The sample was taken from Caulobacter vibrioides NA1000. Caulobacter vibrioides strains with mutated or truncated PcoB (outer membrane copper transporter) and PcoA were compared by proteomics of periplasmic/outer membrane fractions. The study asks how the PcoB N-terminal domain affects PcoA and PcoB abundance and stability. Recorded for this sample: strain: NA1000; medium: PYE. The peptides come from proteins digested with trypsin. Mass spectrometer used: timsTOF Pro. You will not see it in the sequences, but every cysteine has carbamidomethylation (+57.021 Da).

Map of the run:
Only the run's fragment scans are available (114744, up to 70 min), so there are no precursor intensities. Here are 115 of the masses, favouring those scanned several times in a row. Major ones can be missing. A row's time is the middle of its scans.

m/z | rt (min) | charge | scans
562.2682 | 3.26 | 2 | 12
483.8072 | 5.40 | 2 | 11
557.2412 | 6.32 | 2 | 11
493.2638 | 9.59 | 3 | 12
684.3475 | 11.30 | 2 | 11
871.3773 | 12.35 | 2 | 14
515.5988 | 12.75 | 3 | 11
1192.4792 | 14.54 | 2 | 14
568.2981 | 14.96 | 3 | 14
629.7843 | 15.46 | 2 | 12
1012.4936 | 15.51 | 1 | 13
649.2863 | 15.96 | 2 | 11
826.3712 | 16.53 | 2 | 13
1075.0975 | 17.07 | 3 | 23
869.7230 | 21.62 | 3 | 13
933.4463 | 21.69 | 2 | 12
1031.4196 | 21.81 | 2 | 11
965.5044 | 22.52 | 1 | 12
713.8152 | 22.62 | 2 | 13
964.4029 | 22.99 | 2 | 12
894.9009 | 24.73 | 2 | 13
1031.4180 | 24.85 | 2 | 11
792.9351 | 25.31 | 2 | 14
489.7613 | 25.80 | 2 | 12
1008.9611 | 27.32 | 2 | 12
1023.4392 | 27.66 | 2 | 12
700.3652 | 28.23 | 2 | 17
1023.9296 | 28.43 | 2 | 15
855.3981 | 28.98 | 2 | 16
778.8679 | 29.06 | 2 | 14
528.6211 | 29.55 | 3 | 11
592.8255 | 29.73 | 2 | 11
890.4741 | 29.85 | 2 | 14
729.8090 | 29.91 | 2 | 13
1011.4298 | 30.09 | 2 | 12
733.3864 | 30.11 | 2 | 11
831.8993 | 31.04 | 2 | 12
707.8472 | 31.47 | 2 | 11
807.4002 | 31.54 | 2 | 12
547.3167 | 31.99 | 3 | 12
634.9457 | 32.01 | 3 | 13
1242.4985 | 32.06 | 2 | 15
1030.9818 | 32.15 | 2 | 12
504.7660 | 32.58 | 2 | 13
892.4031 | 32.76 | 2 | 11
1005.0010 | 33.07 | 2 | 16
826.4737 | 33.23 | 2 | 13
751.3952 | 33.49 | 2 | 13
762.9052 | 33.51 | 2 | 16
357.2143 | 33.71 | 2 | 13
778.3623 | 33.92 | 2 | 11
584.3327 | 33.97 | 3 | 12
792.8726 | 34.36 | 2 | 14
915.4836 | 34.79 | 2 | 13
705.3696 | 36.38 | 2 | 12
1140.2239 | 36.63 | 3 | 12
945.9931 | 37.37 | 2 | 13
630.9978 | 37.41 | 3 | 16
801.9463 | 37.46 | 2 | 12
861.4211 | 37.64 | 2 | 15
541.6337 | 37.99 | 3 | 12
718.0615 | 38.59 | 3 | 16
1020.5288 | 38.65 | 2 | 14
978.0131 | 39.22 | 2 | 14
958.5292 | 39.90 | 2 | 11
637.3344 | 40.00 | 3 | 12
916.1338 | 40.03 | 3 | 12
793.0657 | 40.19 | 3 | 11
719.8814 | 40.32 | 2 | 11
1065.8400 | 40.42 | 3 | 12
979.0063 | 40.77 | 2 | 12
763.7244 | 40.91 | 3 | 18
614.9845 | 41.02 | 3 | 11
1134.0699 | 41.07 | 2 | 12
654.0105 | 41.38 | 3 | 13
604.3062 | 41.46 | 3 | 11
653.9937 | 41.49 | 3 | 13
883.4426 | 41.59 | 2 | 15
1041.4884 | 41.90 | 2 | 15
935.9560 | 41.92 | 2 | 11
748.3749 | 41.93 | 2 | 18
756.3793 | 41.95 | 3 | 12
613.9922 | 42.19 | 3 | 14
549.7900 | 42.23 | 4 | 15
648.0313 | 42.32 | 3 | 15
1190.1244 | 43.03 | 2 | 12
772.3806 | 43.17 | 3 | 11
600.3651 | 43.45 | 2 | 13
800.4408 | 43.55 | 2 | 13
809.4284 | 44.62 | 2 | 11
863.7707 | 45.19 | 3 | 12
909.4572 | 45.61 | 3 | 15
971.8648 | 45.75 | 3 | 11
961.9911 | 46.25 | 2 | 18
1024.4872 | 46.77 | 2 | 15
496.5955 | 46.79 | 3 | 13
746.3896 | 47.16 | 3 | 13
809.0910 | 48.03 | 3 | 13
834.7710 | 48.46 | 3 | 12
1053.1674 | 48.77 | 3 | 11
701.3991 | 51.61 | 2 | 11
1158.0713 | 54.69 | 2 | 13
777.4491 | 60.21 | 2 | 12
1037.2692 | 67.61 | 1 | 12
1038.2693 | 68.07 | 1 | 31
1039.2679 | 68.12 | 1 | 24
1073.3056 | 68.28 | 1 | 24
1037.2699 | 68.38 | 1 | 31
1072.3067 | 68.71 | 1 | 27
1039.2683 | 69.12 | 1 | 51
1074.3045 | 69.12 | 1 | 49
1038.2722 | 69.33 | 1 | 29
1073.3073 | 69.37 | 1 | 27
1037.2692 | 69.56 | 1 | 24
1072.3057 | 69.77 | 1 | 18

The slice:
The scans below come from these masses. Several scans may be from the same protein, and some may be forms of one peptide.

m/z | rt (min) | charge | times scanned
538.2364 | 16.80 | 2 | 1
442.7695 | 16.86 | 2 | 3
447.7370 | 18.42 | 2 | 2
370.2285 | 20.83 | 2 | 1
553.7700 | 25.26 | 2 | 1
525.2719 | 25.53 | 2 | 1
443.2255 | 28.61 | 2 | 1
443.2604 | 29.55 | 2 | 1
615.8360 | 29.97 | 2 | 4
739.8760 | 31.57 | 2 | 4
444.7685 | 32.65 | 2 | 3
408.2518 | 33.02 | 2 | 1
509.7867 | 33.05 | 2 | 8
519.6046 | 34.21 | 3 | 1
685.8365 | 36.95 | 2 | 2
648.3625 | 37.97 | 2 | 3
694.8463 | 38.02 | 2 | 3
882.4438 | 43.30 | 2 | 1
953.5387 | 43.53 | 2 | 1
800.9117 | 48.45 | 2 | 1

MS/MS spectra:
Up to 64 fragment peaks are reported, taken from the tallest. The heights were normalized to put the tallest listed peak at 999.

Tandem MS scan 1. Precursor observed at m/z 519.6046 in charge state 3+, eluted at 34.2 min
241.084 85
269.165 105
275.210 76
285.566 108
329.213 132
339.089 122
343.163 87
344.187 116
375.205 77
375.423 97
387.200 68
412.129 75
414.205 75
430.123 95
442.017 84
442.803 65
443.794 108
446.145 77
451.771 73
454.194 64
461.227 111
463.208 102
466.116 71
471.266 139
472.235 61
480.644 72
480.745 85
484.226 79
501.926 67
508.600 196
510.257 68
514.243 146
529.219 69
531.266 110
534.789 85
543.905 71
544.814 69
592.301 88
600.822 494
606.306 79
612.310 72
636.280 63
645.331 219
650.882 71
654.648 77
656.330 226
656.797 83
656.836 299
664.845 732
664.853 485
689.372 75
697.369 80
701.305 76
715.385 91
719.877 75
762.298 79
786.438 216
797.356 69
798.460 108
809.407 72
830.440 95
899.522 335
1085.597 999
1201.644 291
Matched peaks:
y4+: 531.27
y5++: 344.19
y6+: 786.44
y7+: 899.52
y8+: 1085.60
y9++: 600.82
y10++: 664.85
y4-NH3+: 514.24
y8-NH3++: 534.79
y9-NH3++: 592.30
y10-NH3++: 656.33
b4-H2O+: 454.19
y10-NH3++ M+1: 656.84
Best hit: EVQDWIVRPQMR
Confidence in the match: near certain, 99%
Not ruled out: none

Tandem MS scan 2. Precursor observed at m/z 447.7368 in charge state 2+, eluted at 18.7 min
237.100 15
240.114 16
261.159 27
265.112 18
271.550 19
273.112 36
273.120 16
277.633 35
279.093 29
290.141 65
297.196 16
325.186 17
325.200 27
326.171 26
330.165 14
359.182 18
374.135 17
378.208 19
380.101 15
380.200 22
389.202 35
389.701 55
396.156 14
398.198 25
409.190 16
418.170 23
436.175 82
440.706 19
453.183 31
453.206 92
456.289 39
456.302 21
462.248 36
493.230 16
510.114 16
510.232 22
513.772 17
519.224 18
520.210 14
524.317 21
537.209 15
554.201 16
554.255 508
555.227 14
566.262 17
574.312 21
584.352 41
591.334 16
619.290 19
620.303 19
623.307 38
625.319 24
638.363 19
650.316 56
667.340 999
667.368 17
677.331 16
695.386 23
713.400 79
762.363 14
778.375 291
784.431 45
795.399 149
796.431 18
Matched peaks:
y2+: 290.14
y3+: 453.21
y4+: 554.26
y4++: 277.63
y5+: 667.34
y6+: 795.40
y6++: 398.20
y2-NH3+: 273.12
y3-NH3+: 436.18
y5-NH3+: 650.32
y6-NH3+: 778.38
y6-H2O++: 389.20
internal-ITYD: 493.23
Best hit: VQITYDR
Confidence in the match: near certain, 99%
Not ruled out: none

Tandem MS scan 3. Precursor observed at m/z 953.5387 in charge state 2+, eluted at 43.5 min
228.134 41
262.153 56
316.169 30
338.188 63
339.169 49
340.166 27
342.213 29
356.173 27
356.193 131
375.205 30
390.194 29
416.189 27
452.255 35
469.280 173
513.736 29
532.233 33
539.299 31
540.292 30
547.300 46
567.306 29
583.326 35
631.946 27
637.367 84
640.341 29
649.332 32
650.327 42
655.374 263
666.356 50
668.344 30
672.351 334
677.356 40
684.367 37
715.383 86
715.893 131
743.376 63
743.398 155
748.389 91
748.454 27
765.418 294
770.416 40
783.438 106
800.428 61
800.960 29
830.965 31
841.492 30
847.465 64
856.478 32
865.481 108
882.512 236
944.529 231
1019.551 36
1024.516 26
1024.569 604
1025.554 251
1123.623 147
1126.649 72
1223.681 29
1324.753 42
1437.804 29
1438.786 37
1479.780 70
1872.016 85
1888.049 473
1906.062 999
Matched peaks:
y6+: 672.35
y7+: 743.40
y8+: 856.48
y10+: 1024.57
y11+: 1123.62
y14+: 1437.80
b2+: 228.13
b3+: 356.19
b4+: 469.28
b5+: 583.33
b6+: 684.37
b7+: 783.44
b8+: 882.51
y16-H2O++: 830.97
b3-H2O+: 338.19
b3-NH3+: 339.17
b4-NH3+: 452.26
b6-H2O+: 666.36
b7-H2O+: 765.42
b8-NH3+: 865.48
p-H2O++: 944.53
p+: 1906.06
Best hit: QVQINTVVPALAPAEVEK
Confidence in the match: near certain, 99%
Not ruled out: none

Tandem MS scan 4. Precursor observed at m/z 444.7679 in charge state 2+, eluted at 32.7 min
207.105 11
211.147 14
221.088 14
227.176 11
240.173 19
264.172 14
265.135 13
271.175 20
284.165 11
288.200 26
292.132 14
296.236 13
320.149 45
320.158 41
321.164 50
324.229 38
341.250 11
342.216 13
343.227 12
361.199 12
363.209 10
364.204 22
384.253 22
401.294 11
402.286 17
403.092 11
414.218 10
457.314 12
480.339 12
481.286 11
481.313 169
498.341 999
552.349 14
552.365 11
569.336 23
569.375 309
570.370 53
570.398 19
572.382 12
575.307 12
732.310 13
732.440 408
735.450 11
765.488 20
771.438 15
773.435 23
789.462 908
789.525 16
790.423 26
Matched peaks:
y2+: 288.20
y3+: 401.29
y4+: 498.34
y5+: 569.38
y6+: 732.44
y7+: 789.46
b3+: 320.16
y2-NH3+: 271.18
y3-NH3+: 384.25
y4-NH3+: 481.31
y5-NH3+: 552.35
internal-LL: 227.18
internal-PLL: 324.23
Best hit: VGYAPLLR
Confidence in the match: near certain, 99%
Not ruled out: none

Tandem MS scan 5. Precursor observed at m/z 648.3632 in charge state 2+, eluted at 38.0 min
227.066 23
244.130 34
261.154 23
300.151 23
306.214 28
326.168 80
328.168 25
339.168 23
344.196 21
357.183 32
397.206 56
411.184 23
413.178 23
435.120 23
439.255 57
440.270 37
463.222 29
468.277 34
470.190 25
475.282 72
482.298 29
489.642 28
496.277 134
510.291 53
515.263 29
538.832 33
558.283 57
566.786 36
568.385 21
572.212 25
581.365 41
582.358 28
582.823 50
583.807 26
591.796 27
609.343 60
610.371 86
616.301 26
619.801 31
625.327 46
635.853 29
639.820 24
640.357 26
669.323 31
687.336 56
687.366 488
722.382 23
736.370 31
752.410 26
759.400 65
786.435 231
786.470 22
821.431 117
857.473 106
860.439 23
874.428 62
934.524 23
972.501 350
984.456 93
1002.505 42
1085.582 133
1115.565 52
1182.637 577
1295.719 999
Matched peaks:
y2+: 261.15
y4+: 475.28
y6+: 687.37
y7+: 786.44
y8+: 857.47
y9+: 972.50
y10+: 1085.58
y11+: 1182.64
b4+: 439.26
b5+: 510.29
b9+: 934.52
y2-NH3+: 244.13
y3-H2O+: 344.20
b3-H2O+: 306.21
a5+: 482.30
p+: 1295.72
internal-PIDA: 397.21
internal-PIDAV: 496.28
Best hit: LPIDAVPDITNK
Confidence in the match: near certain, 99%
Not ruled out: none

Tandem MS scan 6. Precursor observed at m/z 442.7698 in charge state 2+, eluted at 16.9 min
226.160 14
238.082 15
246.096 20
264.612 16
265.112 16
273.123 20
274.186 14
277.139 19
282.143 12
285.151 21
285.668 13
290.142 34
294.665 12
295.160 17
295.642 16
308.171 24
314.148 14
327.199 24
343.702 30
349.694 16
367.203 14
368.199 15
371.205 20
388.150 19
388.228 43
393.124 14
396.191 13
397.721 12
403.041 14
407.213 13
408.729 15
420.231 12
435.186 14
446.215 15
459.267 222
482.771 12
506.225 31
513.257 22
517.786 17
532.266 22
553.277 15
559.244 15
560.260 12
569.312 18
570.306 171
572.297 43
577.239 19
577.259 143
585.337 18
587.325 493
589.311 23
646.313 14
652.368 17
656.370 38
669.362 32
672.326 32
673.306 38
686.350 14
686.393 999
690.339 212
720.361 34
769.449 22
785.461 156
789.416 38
Matched peaks:
y2+: 274.19
y3+: 388.23
y4+: 459.27
y5+: 587.33
y6+: 686.39
y6++: 343.70
y7+: 785.46
y3-NH3+: 371.21
y6-NH3+: 669.36
internal-QAN: 314.15
internal-VVQ: 327.20
Best hit: VVVQANVR
Confidence in the match: near certain, 99%
Not ruled out: none

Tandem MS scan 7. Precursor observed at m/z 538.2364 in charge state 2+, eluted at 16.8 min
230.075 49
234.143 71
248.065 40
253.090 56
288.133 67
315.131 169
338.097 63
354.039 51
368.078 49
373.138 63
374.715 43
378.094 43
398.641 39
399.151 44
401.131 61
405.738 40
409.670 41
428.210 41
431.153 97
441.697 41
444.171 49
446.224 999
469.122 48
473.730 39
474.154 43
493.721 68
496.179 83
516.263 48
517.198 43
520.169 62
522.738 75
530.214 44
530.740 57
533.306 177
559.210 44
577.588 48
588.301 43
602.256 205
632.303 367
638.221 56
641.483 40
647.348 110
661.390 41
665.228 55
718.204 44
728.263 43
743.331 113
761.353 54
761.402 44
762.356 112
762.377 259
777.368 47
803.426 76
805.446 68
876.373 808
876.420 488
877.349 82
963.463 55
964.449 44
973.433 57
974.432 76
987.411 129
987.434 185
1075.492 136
Matched peaks:
y2+: 234.14
y4+: 446.22
y5+: 632.30
y6+: 761.35
y7+: 876.37
b3+: 315.13
b4+: 444.17
y4-H2O+: 428.21
y6-H2O+: 743.33
y8-NH3+: 987.41
internal-QDE: 373.14
internal-DEW: 431.15
internal-QDEW: 559.21
Best hit: AQDEWPDSK
Confidence in the match: near certain, 99%
Not ruled out: none

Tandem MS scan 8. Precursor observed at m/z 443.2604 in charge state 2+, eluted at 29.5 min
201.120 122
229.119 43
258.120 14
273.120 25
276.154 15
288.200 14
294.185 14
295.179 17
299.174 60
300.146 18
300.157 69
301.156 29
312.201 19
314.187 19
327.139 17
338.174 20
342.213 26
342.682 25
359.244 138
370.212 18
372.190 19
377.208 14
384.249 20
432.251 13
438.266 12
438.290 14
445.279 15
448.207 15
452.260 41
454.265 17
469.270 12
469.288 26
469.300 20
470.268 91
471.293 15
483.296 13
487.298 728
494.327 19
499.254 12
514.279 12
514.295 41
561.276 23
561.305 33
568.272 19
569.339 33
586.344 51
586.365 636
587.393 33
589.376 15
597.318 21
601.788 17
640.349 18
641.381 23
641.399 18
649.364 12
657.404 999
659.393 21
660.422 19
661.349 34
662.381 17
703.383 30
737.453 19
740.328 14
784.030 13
Matched peaks:
y2+: 288.20
y3+: 359.24
y4+: 487.30
y5+: 586.37
y6+: 657.40
b2+: 229.12
b3+: 300.16
y3-NH3+: 342.21
y4-H2O+: 469.29
y4-NH3+: 470.27
y5-NH3+: 569.34
a2+: 201.12
internal-AVQ: 299.17
Best hit: DLAVQALR
Confidence in the match: near certain, 99%
Not ruled out: none

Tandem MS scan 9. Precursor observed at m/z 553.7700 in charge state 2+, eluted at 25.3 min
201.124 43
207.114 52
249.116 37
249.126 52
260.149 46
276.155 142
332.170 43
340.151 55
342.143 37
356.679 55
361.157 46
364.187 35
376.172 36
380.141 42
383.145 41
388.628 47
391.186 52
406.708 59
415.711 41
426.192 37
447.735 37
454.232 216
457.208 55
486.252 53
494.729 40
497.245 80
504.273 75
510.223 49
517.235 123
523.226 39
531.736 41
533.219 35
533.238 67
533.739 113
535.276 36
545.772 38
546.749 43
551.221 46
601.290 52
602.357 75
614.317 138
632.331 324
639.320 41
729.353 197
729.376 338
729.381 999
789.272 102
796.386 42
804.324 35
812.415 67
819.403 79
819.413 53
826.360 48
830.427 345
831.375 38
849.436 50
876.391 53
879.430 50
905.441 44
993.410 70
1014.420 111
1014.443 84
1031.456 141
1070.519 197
Matched peaks:
y2+: 276.16
y3+: 391.19
y4+: 504.27
y5+: 632.33
y6+: 729.38
y7+: 830.43
y7++: 415.71
b7+: 831.38
y4-H2O+: 486.25
y5-H2O+: 614.32
y6-NH3++: 356.68
y7-H2O+: 812.42
y7-H2O++: 406.71
b4-H2O+: 457.21
a2+: 249.13
internal-PQLD: 454.23
Best hit: EFTPQLDEK
Confidence in the match: near certain, 99%
Not ruled out: none

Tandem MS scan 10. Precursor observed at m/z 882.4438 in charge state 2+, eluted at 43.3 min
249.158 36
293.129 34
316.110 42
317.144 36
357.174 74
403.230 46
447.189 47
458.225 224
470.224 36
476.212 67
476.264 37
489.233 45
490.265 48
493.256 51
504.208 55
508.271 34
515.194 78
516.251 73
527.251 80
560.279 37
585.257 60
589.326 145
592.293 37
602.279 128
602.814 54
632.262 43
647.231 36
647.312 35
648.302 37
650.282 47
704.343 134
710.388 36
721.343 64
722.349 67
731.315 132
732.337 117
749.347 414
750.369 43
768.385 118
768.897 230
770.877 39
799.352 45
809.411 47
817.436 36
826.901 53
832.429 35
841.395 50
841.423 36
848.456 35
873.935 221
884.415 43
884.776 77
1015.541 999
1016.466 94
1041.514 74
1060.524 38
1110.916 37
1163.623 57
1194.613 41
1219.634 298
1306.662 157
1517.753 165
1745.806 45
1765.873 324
Matched peaks:
y3+: 403.23
y4+: 490.27
y5+: 589.33
y6+: 704.34
y7+: 817.44
y9+: 1015.54
y9++: 508.27
y11+: 1219.63
y12+: 1306.66
y14++: 768.39
b3+: 357.17
b4+: 458.23
b6+: 602.28
b7+: 749.35
b10+: 1060.52
y14-H2O+: 1517.75
b5-H2O+: 527.25
b6-NH3+: 585.26
p-NH3++: 873.94
internal-QTS: 317.14
Best hit: VEQTSGFPTLDVSLDR
Confidence in the match: near certain, 99%
Not ruled out: none

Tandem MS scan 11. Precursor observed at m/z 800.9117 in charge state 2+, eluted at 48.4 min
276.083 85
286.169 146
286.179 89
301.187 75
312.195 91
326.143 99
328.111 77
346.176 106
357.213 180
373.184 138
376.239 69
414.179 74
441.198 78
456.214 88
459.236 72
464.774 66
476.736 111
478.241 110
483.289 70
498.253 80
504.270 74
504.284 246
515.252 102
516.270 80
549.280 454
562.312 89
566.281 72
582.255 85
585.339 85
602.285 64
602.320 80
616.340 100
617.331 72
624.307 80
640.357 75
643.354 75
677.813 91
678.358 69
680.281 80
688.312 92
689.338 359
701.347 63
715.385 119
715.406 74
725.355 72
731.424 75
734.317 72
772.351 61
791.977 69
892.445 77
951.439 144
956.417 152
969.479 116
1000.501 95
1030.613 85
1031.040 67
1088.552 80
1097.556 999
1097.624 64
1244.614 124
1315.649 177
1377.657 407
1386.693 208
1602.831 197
Matched peaks:
y5+: 643.35
y8+: 1000.50
y9+: 1097.56
y9++: 549.28
y10+: 1244.61
y11+: 1315.65
y12+: 1386.69
b3+: 286.18
b4+: 357.21
b5+: 504.28
internal-PEVEF: 602.29
internal-PEVEFV: 701.35
Best hit: TIAAFPEVEFVYSK
Confidence in the match: very likely, 90%
Not ruled out: none

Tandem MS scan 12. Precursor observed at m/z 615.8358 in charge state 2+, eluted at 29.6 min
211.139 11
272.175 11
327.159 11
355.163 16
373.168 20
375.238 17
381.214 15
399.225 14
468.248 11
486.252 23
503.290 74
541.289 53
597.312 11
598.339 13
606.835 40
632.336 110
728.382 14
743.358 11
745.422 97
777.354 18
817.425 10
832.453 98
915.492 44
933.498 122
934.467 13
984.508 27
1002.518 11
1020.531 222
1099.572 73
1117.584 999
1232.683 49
Matched peaks:
y3+: 375.24
y4+: 503.29
y5+: 632.34
y6+: 745.42
y7+: 832.45
y8+: 933.50
y9+: 1020.53
y10+: 1117.58
b4+: 399.23
b5+: 486.25
b7+: 728.38
y8-H2O+: 915.49
y9-H2O+: 1002.52
y10-H2O+: 1099.57
b4-H2O+: 381.21
b5-H2O+: 468.25
p-H2O++: 606.84
internal-PSTS: 373.17
Best hit: IPSTSLEQSLR
Confidence in the match: near certain, 99%
Not ruled out: none

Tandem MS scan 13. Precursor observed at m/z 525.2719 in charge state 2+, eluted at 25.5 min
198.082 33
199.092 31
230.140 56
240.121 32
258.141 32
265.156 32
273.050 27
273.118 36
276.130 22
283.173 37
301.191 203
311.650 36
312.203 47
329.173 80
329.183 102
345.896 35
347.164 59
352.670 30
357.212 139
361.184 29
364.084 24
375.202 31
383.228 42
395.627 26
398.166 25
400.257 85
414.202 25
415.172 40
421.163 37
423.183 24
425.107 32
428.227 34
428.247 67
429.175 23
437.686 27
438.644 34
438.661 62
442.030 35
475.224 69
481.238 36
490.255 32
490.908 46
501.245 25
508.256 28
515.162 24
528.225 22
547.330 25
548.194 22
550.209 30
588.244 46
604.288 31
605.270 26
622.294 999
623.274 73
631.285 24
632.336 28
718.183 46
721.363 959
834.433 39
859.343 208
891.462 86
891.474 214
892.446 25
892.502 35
Matched peaks:
y3+: 347.16
y4+: 475.22
y5+: 622.29
y5++: 311.65
y6+: 721.36
y6++: 361.18
y7+: 834.43
y8+: 891.47
b4+: 329.18
b5+: 428.25
y2-NH3+: 273.12
y5-H2O+: 604.29
y5-NH3+: 605.27
y6-NH3++: 352.67
y9-NH3++: 481.24
a5+: 400.26
internal-SGLV: 357.21
internal-VFQ: 375.20
Best hit: ASGLVFQGDR
Confidence in the match: near certain, 99%
Not ruled out: none

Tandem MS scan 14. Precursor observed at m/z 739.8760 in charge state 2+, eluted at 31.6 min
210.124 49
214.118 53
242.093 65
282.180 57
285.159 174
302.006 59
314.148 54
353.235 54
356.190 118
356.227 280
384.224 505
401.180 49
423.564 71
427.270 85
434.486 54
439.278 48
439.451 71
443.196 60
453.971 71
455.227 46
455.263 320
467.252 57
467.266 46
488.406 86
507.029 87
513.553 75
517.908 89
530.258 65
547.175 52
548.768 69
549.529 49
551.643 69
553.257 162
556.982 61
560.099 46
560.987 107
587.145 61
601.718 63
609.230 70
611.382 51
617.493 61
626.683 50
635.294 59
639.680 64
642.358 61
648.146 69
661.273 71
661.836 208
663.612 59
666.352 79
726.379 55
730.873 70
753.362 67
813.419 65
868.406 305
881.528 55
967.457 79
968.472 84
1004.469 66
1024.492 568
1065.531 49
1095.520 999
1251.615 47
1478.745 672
Matched peaks:
y5+: 553.26
y6+: 666.35
y8+: 868.41
y9+: 967.46
y10+: 1024.49
y11+: 1095.52
y13+: 1251.62
y14++: 661.84
b4+: 285.16
b5+: 384.22
b6+: 455.26
b9+: 726.38
b10+: 813.42
b3-H2O+: 210.12
a5+: 356.23
a6+: 427.27
p-H2O++: 730.87
p+: 1478.75
Best hit: GVAGVAGVDSIGGYEK
Confidence in the match: near certain, 99%
Not ruled out: none

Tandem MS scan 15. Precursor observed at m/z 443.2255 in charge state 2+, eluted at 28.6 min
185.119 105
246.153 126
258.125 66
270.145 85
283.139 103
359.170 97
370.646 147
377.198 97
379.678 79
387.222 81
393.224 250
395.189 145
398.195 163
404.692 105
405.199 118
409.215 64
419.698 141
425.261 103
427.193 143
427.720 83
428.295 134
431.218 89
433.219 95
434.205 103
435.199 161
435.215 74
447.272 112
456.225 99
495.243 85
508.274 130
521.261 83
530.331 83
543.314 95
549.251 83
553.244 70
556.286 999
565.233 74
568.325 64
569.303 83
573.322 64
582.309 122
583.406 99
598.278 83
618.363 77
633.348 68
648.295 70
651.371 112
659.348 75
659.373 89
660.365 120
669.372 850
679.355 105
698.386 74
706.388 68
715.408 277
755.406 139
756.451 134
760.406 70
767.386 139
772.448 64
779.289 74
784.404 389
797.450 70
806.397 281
Matched peaks:
y2+: 246.15
y3+: 393.22
y4+: 556.29
y5+: 669.37
y6+: 784.40
Best hit: TDLYFAR
Confidence in the match: toss-up, 50%
Not ruled out: TDIYFAR, toss-up, 50%
I/L variants: identical fragment masses.

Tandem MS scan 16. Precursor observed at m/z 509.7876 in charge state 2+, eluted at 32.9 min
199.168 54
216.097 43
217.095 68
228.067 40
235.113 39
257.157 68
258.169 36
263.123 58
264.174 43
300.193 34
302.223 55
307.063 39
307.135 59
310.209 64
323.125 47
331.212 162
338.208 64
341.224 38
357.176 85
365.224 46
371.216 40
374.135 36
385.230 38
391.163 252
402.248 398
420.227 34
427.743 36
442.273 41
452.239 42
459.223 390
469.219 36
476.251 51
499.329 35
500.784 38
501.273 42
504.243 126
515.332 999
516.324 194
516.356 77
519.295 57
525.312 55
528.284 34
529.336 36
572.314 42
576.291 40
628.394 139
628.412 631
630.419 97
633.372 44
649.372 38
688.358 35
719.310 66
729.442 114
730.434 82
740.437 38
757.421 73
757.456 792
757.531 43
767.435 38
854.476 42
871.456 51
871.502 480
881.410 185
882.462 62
Matched peaks:
y3+: 331.21
y4+: 402.25
y5+: 515.33
y5++: 258.17
y6+: 628.41
y7+: 757.46
y8+: 871.50
b3+: 391.16
b4+: 504.24
b6+: 688.36
y2-NH3+: 257.16
y7-NH3+: 740.44
y8-NH3+: 854.48
y8-NH3++: 427.74
b3-NH3+: 374.14
a4+: 476.25
p-H2O++: 500.78
p-NH3++: 501.27
internal-NEL: 357.18
Best hit: FNELIAGVR
Confidence in the match: near certain, 99%
Not ruled out: none

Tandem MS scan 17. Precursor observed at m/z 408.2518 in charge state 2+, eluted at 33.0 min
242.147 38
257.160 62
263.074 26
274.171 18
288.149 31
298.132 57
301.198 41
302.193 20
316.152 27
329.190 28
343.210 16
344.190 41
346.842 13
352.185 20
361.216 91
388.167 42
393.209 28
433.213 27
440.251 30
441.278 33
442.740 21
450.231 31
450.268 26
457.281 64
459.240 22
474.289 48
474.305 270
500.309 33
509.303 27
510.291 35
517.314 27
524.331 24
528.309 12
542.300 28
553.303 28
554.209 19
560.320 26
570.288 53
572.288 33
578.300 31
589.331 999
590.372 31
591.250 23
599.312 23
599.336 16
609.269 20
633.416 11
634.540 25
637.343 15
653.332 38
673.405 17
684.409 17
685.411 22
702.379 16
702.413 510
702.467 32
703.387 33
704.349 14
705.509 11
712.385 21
Matched peaks:
y3+: 361.22
y4+: 474.31
y5+: 589.33
y6+: 702.41
y2-NH3+: 257.16
y3-H2O+: 343.21
y3-NH3+: 344.19
y4-NH3+: 457.28
y6-H2O+: 684.41
internal-DLS: 316.15
Best hit: ILDLSVR
Confidence in the match: toss-up, 60%
Not ruled out: LLDLSVR, long shot, 30%; LIDLSVR, long shot, 5%
I/L variants: identical fragment masses.

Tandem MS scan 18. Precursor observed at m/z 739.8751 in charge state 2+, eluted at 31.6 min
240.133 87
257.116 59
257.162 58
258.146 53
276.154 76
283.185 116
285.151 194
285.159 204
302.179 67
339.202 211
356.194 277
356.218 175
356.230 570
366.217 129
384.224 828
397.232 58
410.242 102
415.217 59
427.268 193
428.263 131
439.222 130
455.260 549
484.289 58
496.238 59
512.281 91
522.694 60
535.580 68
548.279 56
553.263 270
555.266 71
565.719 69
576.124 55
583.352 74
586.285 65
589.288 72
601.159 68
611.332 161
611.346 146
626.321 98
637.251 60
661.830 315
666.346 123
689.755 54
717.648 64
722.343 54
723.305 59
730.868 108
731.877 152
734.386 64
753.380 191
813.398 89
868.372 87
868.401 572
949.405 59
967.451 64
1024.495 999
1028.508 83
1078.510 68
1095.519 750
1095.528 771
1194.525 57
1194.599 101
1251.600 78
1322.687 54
Same precursor as scan 14 and at about the same time. Shared peaks include scan 14's b6+, y5+, y6+, y8+, y10+, y11+, y13+ and y14++.
Matched peaks:
y2+: 276.15
y3+: 439.22
y4+: 496.24
y5+: 553.26
y6+: 666.35
y7+: 753.38
y8+: 868.40
y10+: 1024.50
y11+: 1095.53
y11++: 548.28
y12+: 1194.60
y13+: 1251.60
y13++: 626.32
y14++: 661.83
b4+: 285.16
b5+: 384.22
b6+: 455.26
b7+: 512.28
b8+: 611.35
b10+: 813.40
y2-H2O+: 258.15
y11-NH3+: 1078.51
y12-NH3++: 589.29
b5-H2O+: 366.22
a4+: 257.16
a5+: 356.23
a6+: 427.27
a7+: 484.29
a8+: 583.35
p-H2O++: 730.87
internal-VDSI: 415.22
Best hit: GVAGVAGVDSIGGYEK
Confidence in the match: near certain, 99%
Not ruled out: none

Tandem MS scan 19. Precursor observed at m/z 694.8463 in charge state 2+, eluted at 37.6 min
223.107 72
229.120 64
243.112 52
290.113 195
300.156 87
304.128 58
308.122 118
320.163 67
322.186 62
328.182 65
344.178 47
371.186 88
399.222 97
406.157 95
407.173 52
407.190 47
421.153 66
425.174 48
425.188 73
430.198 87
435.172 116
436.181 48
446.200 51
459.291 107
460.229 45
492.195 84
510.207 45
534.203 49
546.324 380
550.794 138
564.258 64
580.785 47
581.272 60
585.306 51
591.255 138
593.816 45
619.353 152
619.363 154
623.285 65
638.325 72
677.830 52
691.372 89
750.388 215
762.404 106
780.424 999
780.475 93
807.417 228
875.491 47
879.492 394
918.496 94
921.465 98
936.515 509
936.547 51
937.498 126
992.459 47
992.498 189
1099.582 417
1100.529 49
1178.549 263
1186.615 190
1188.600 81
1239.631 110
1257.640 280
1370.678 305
Matched peaks:
y4+: 459.29
y5+: 546.32
y7+: 780.42
y8+: 879.49
y9+: 936.52
y10+: 1099.58
y11+: 1186.62
y11++: 593.82
y12+: 1257.64
b3+: 290.11
b5+: 510.21
y7-H2O+: 762.40
y9-H2O+: 918.50
y11-NH3++: 585.31
y12-H2O+: 1239.63
b4-H2O+: 435.17
b5-H2O+: 492.20
b6-H2O+: 591.26
internal-SYG: 308.12
internal-YGV: 320.16
internal-SYGV: 407.19
Best hit: MASYGVSFSQLAK
Confidence in the match: near certain, 99%
Not ruled out: none

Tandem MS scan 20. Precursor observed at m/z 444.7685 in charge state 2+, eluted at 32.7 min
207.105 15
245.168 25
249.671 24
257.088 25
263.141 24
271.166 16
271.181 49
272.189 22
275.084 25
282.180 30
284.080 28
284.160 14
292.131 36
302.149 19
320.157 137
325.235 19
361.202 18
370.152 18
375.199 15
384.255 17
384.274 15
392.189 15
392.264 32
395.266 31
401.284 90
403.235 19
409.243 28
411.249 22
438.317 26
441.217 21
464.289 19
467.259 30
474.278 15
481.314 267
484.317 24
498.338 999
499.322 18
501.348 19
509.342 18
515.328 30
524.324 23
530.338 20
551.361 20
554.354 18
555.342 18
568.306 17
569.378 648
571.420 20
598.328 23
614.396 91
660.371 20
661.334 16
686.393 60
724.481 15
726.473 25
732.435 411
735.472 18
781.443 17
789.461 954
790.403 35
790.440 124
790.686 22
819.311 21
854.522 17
The same precursor as scan 4 and at about the same time. Shared peaks include that scan's b3+, y3+, y4+, y5+, y6+ and y7+.
Matched peaks:
y3+: 401.28
y4+: 498.34
y4++: 249.67
y5+: 569.38
y6+: 732.44
y7+: 789.46
b3+: 320.16
y2-NH3+: 271.18
y3-NH3+: 384.26
y4-NH3+: 481.31
b3-H2O+: 302.15
internal-APL: 282.18
Best hit: VGYAPLLR
Confidence in the match: near certain, 99%
Not ruled out: none

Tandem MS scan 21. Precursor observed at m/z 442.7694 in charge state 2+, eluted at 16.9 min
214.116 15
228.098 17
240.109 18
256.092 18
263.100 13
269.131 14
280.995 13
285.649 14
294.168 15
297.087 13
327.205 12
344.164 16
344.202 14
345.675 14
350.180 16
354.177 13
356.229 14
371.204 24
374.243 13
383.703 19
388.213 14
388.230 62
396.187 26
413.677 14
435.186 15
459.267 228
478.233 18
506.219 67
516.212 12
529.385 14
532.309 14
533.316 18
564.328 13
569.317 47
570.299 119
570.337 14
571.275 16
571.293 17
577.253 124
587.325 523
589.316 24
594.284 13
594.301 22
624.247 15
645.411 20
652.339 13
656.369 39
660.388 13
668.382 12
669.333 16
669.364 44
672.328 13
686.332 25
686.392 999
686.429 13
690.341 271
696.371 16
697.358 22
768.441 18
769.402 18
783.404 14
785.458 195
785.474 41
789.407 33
Same precursor as scan 6 and at about the same time. The peaks in common include that scan's y3+, y4+, y5+, y6+ and y7+.
Matched peaks:
y3+: 388.23
y4+: 459.27
y5+: 587.33
y5++: 294.17
y6+: 686.39
y7+: 785.46
y3-NH3+: 371.20
y5-NH3+: 570.30
y5-NH3++: 285.65
y6-NH3+: 669.36
y7-NH3+: 768.44
internal-NV: 214.12
Best hit: VVVQANVR
Confidence in the match: near certain, 99%
Not ruled out: none

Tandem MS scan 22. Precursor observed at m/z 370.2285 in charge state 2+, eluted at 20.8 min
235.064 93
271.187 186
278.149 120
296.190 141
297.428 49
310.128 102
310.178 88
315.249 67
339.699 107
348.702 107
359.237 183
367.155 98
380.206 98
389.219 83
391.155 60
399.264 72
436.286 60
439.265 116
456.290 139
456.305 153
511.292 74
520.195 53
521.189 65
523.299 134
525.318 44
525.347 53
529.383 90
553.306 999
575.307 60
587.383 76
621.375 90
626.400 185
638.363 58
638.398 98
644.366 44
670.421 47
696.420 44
Matched peaks:
y5+: 525.32
y6+: 638.40
y6-NH3+: 621.38
Best hit: TLPPGVR
Confidence in the match: toss-up, 55%
Not ruled out: none

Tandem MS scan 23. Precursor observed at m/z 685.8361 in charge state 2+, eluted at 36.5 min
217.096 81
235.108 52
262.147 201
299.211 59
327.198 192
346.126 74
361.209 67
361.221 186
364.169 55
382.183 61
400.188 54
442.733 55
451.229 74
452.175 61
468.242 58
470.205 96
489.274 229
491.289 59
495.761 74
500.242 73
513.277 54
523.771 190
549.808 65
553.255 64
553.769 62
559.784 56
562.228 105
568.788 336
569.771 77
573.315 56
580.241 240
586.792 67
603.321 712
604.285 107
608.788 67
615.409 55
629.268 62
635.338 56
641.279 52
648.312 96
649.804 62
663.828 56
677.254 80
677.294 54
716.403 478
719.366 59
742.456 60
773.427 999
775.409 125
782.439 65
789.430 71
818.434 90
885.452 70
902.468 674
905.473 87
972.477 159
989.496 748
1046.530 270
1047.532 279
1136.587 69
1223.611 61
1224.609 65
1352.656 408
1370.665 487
Matched peaks:
y2+: 262.15
y3+: 361.22
y4+: 489.27
y5+: 603.32
y6+: 716.40
y7+: 773.43
y8+: 902.47
y9+: 989.50
y10+: 1136.59
y10++: 568.79
y11+: 1223.61
b2+: 235.11
b3+: 382.18
y8-NH3+: 885.45
y8-H2O++: 442.73
y9-NH3+: 972.48
y10-H2O++: 559.78
b2-H2O+: 217.10
b3-H2O+: 364.17
b5-H2O+: 580.24
p+: 1370.67
y11+ M+1: 1224.61
Best hit: FSFSEGLNQVSR
Confidence in the match: near certain, 99%
Not ruled out: none

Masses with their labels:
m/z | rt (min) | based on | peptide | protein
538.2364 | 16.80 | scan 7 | AQDEWPDSK | AcrB-family cation/multidrug efflux pump (A0A0H3CBK5)
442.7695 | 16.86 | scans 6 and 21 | VVVQANVR | AcrB-family cation/multidrug efflux pump (A0A0H3CBK5)
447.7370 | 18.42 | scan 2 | VQITYDR | AcrB-family cation/multidrug efflux pump (A0A0H3CBK5)
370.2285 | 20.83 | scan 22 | TLPPGVR (uncertain) | AcrB-family cation/multidrug efflux pump (A0A0H3CBK5), if the peptide is right
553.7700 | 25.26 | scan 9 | EFTPQLDEK | AcrB-family cation/multidrug efflux pump (A0A0H3CBK5)
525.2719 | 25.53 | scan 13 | ASGLVFQGDR | AcrB-family cation/multidrug efflux pump (A0A0H3CBK5)
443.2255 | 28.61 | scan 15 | TDLYFAR (I or L uncertain) | AcrB-family cation/multidrug efflux pump (A0A0H3CBK5)
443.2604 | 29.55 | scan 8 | DLAVQALR | AcrB-family cation/multidrug efflux pump (A0A0H3CBK5)
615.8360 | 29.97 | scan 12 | IPSTSLEQSLR | AcrB-family cation/multidrug efflux pump (A0A0H3CBK5)
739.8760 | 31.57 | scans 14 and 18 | GVAGVAGVDSIGGYEK | AcrB-family cation/multidrug efflux pump (A0A0H3CBK5)
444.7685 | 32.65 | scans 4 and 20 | VGYAPLLR | AcrB-family cation/multidrug efflux pump (A0A0H3CBK5)
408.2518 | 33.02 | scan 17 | ILDLSVR (I or L uncertain) | AcrB-family cation/multidrug efflux pump (A0A0H3CBK5)
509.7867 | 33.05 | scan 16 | FNELIAGVR | AcrB-family cation/multidrug efflux pump (A0A0H3CBK5)
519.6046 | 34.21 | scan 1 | EVQDWIVRPQMR | AcrB-family cation/multidrug efflux pump (A0A0H3CBK5)
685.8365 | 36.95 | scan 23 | FSFSEGLNQVSR | AcrB-family cation/multidrug efflux pump (A0A0H3CBK5)
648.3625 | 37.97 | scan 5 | LPIDAVPDITNK | AcrB-family cation/multidrug efflux pump (A0A0H3CBK5)
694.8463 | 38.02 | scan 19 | MASYGVSFSQLAK | AcrB-family cation/multidrug efflux pump (A0A0H3CBK5)
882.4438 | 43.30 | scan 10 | VEQTSGFPTLDVSLDR | AcrB-family cation/multidrug efflux pump (A0A0H3CBK5)
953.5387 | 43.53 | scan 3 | QVQINTVVPALAPAEVEK | AcrB-family cation/multidrug efflux pump (A0A0H3CBK5)
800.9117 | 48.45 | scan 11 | TIAAFPEVEFVYSK | AcrB-family cation/multidrug efflux pump (A0A0H3CBK5)

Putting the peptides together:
- Scans 1, 2, 3, 4, 5, 6, 7, 8, 9, 10, 11, 12, 13, 14, 15, 16, 17, 18, 19, 20, 21 and 23: 19 peptides of AcrB-family cation/multidrug efflux pump (CCNA_02809, A0A0H3CBK5). These scans cover residues 5-11, 34-63, 101-107, 189-216, 227-239, 350-356, 548-555, 585-612, 620-633, 657-665, 697-705, 742-757, 782-791, 837-848 and 855-862 of its 1080 residues. Scan 22 may belong here too.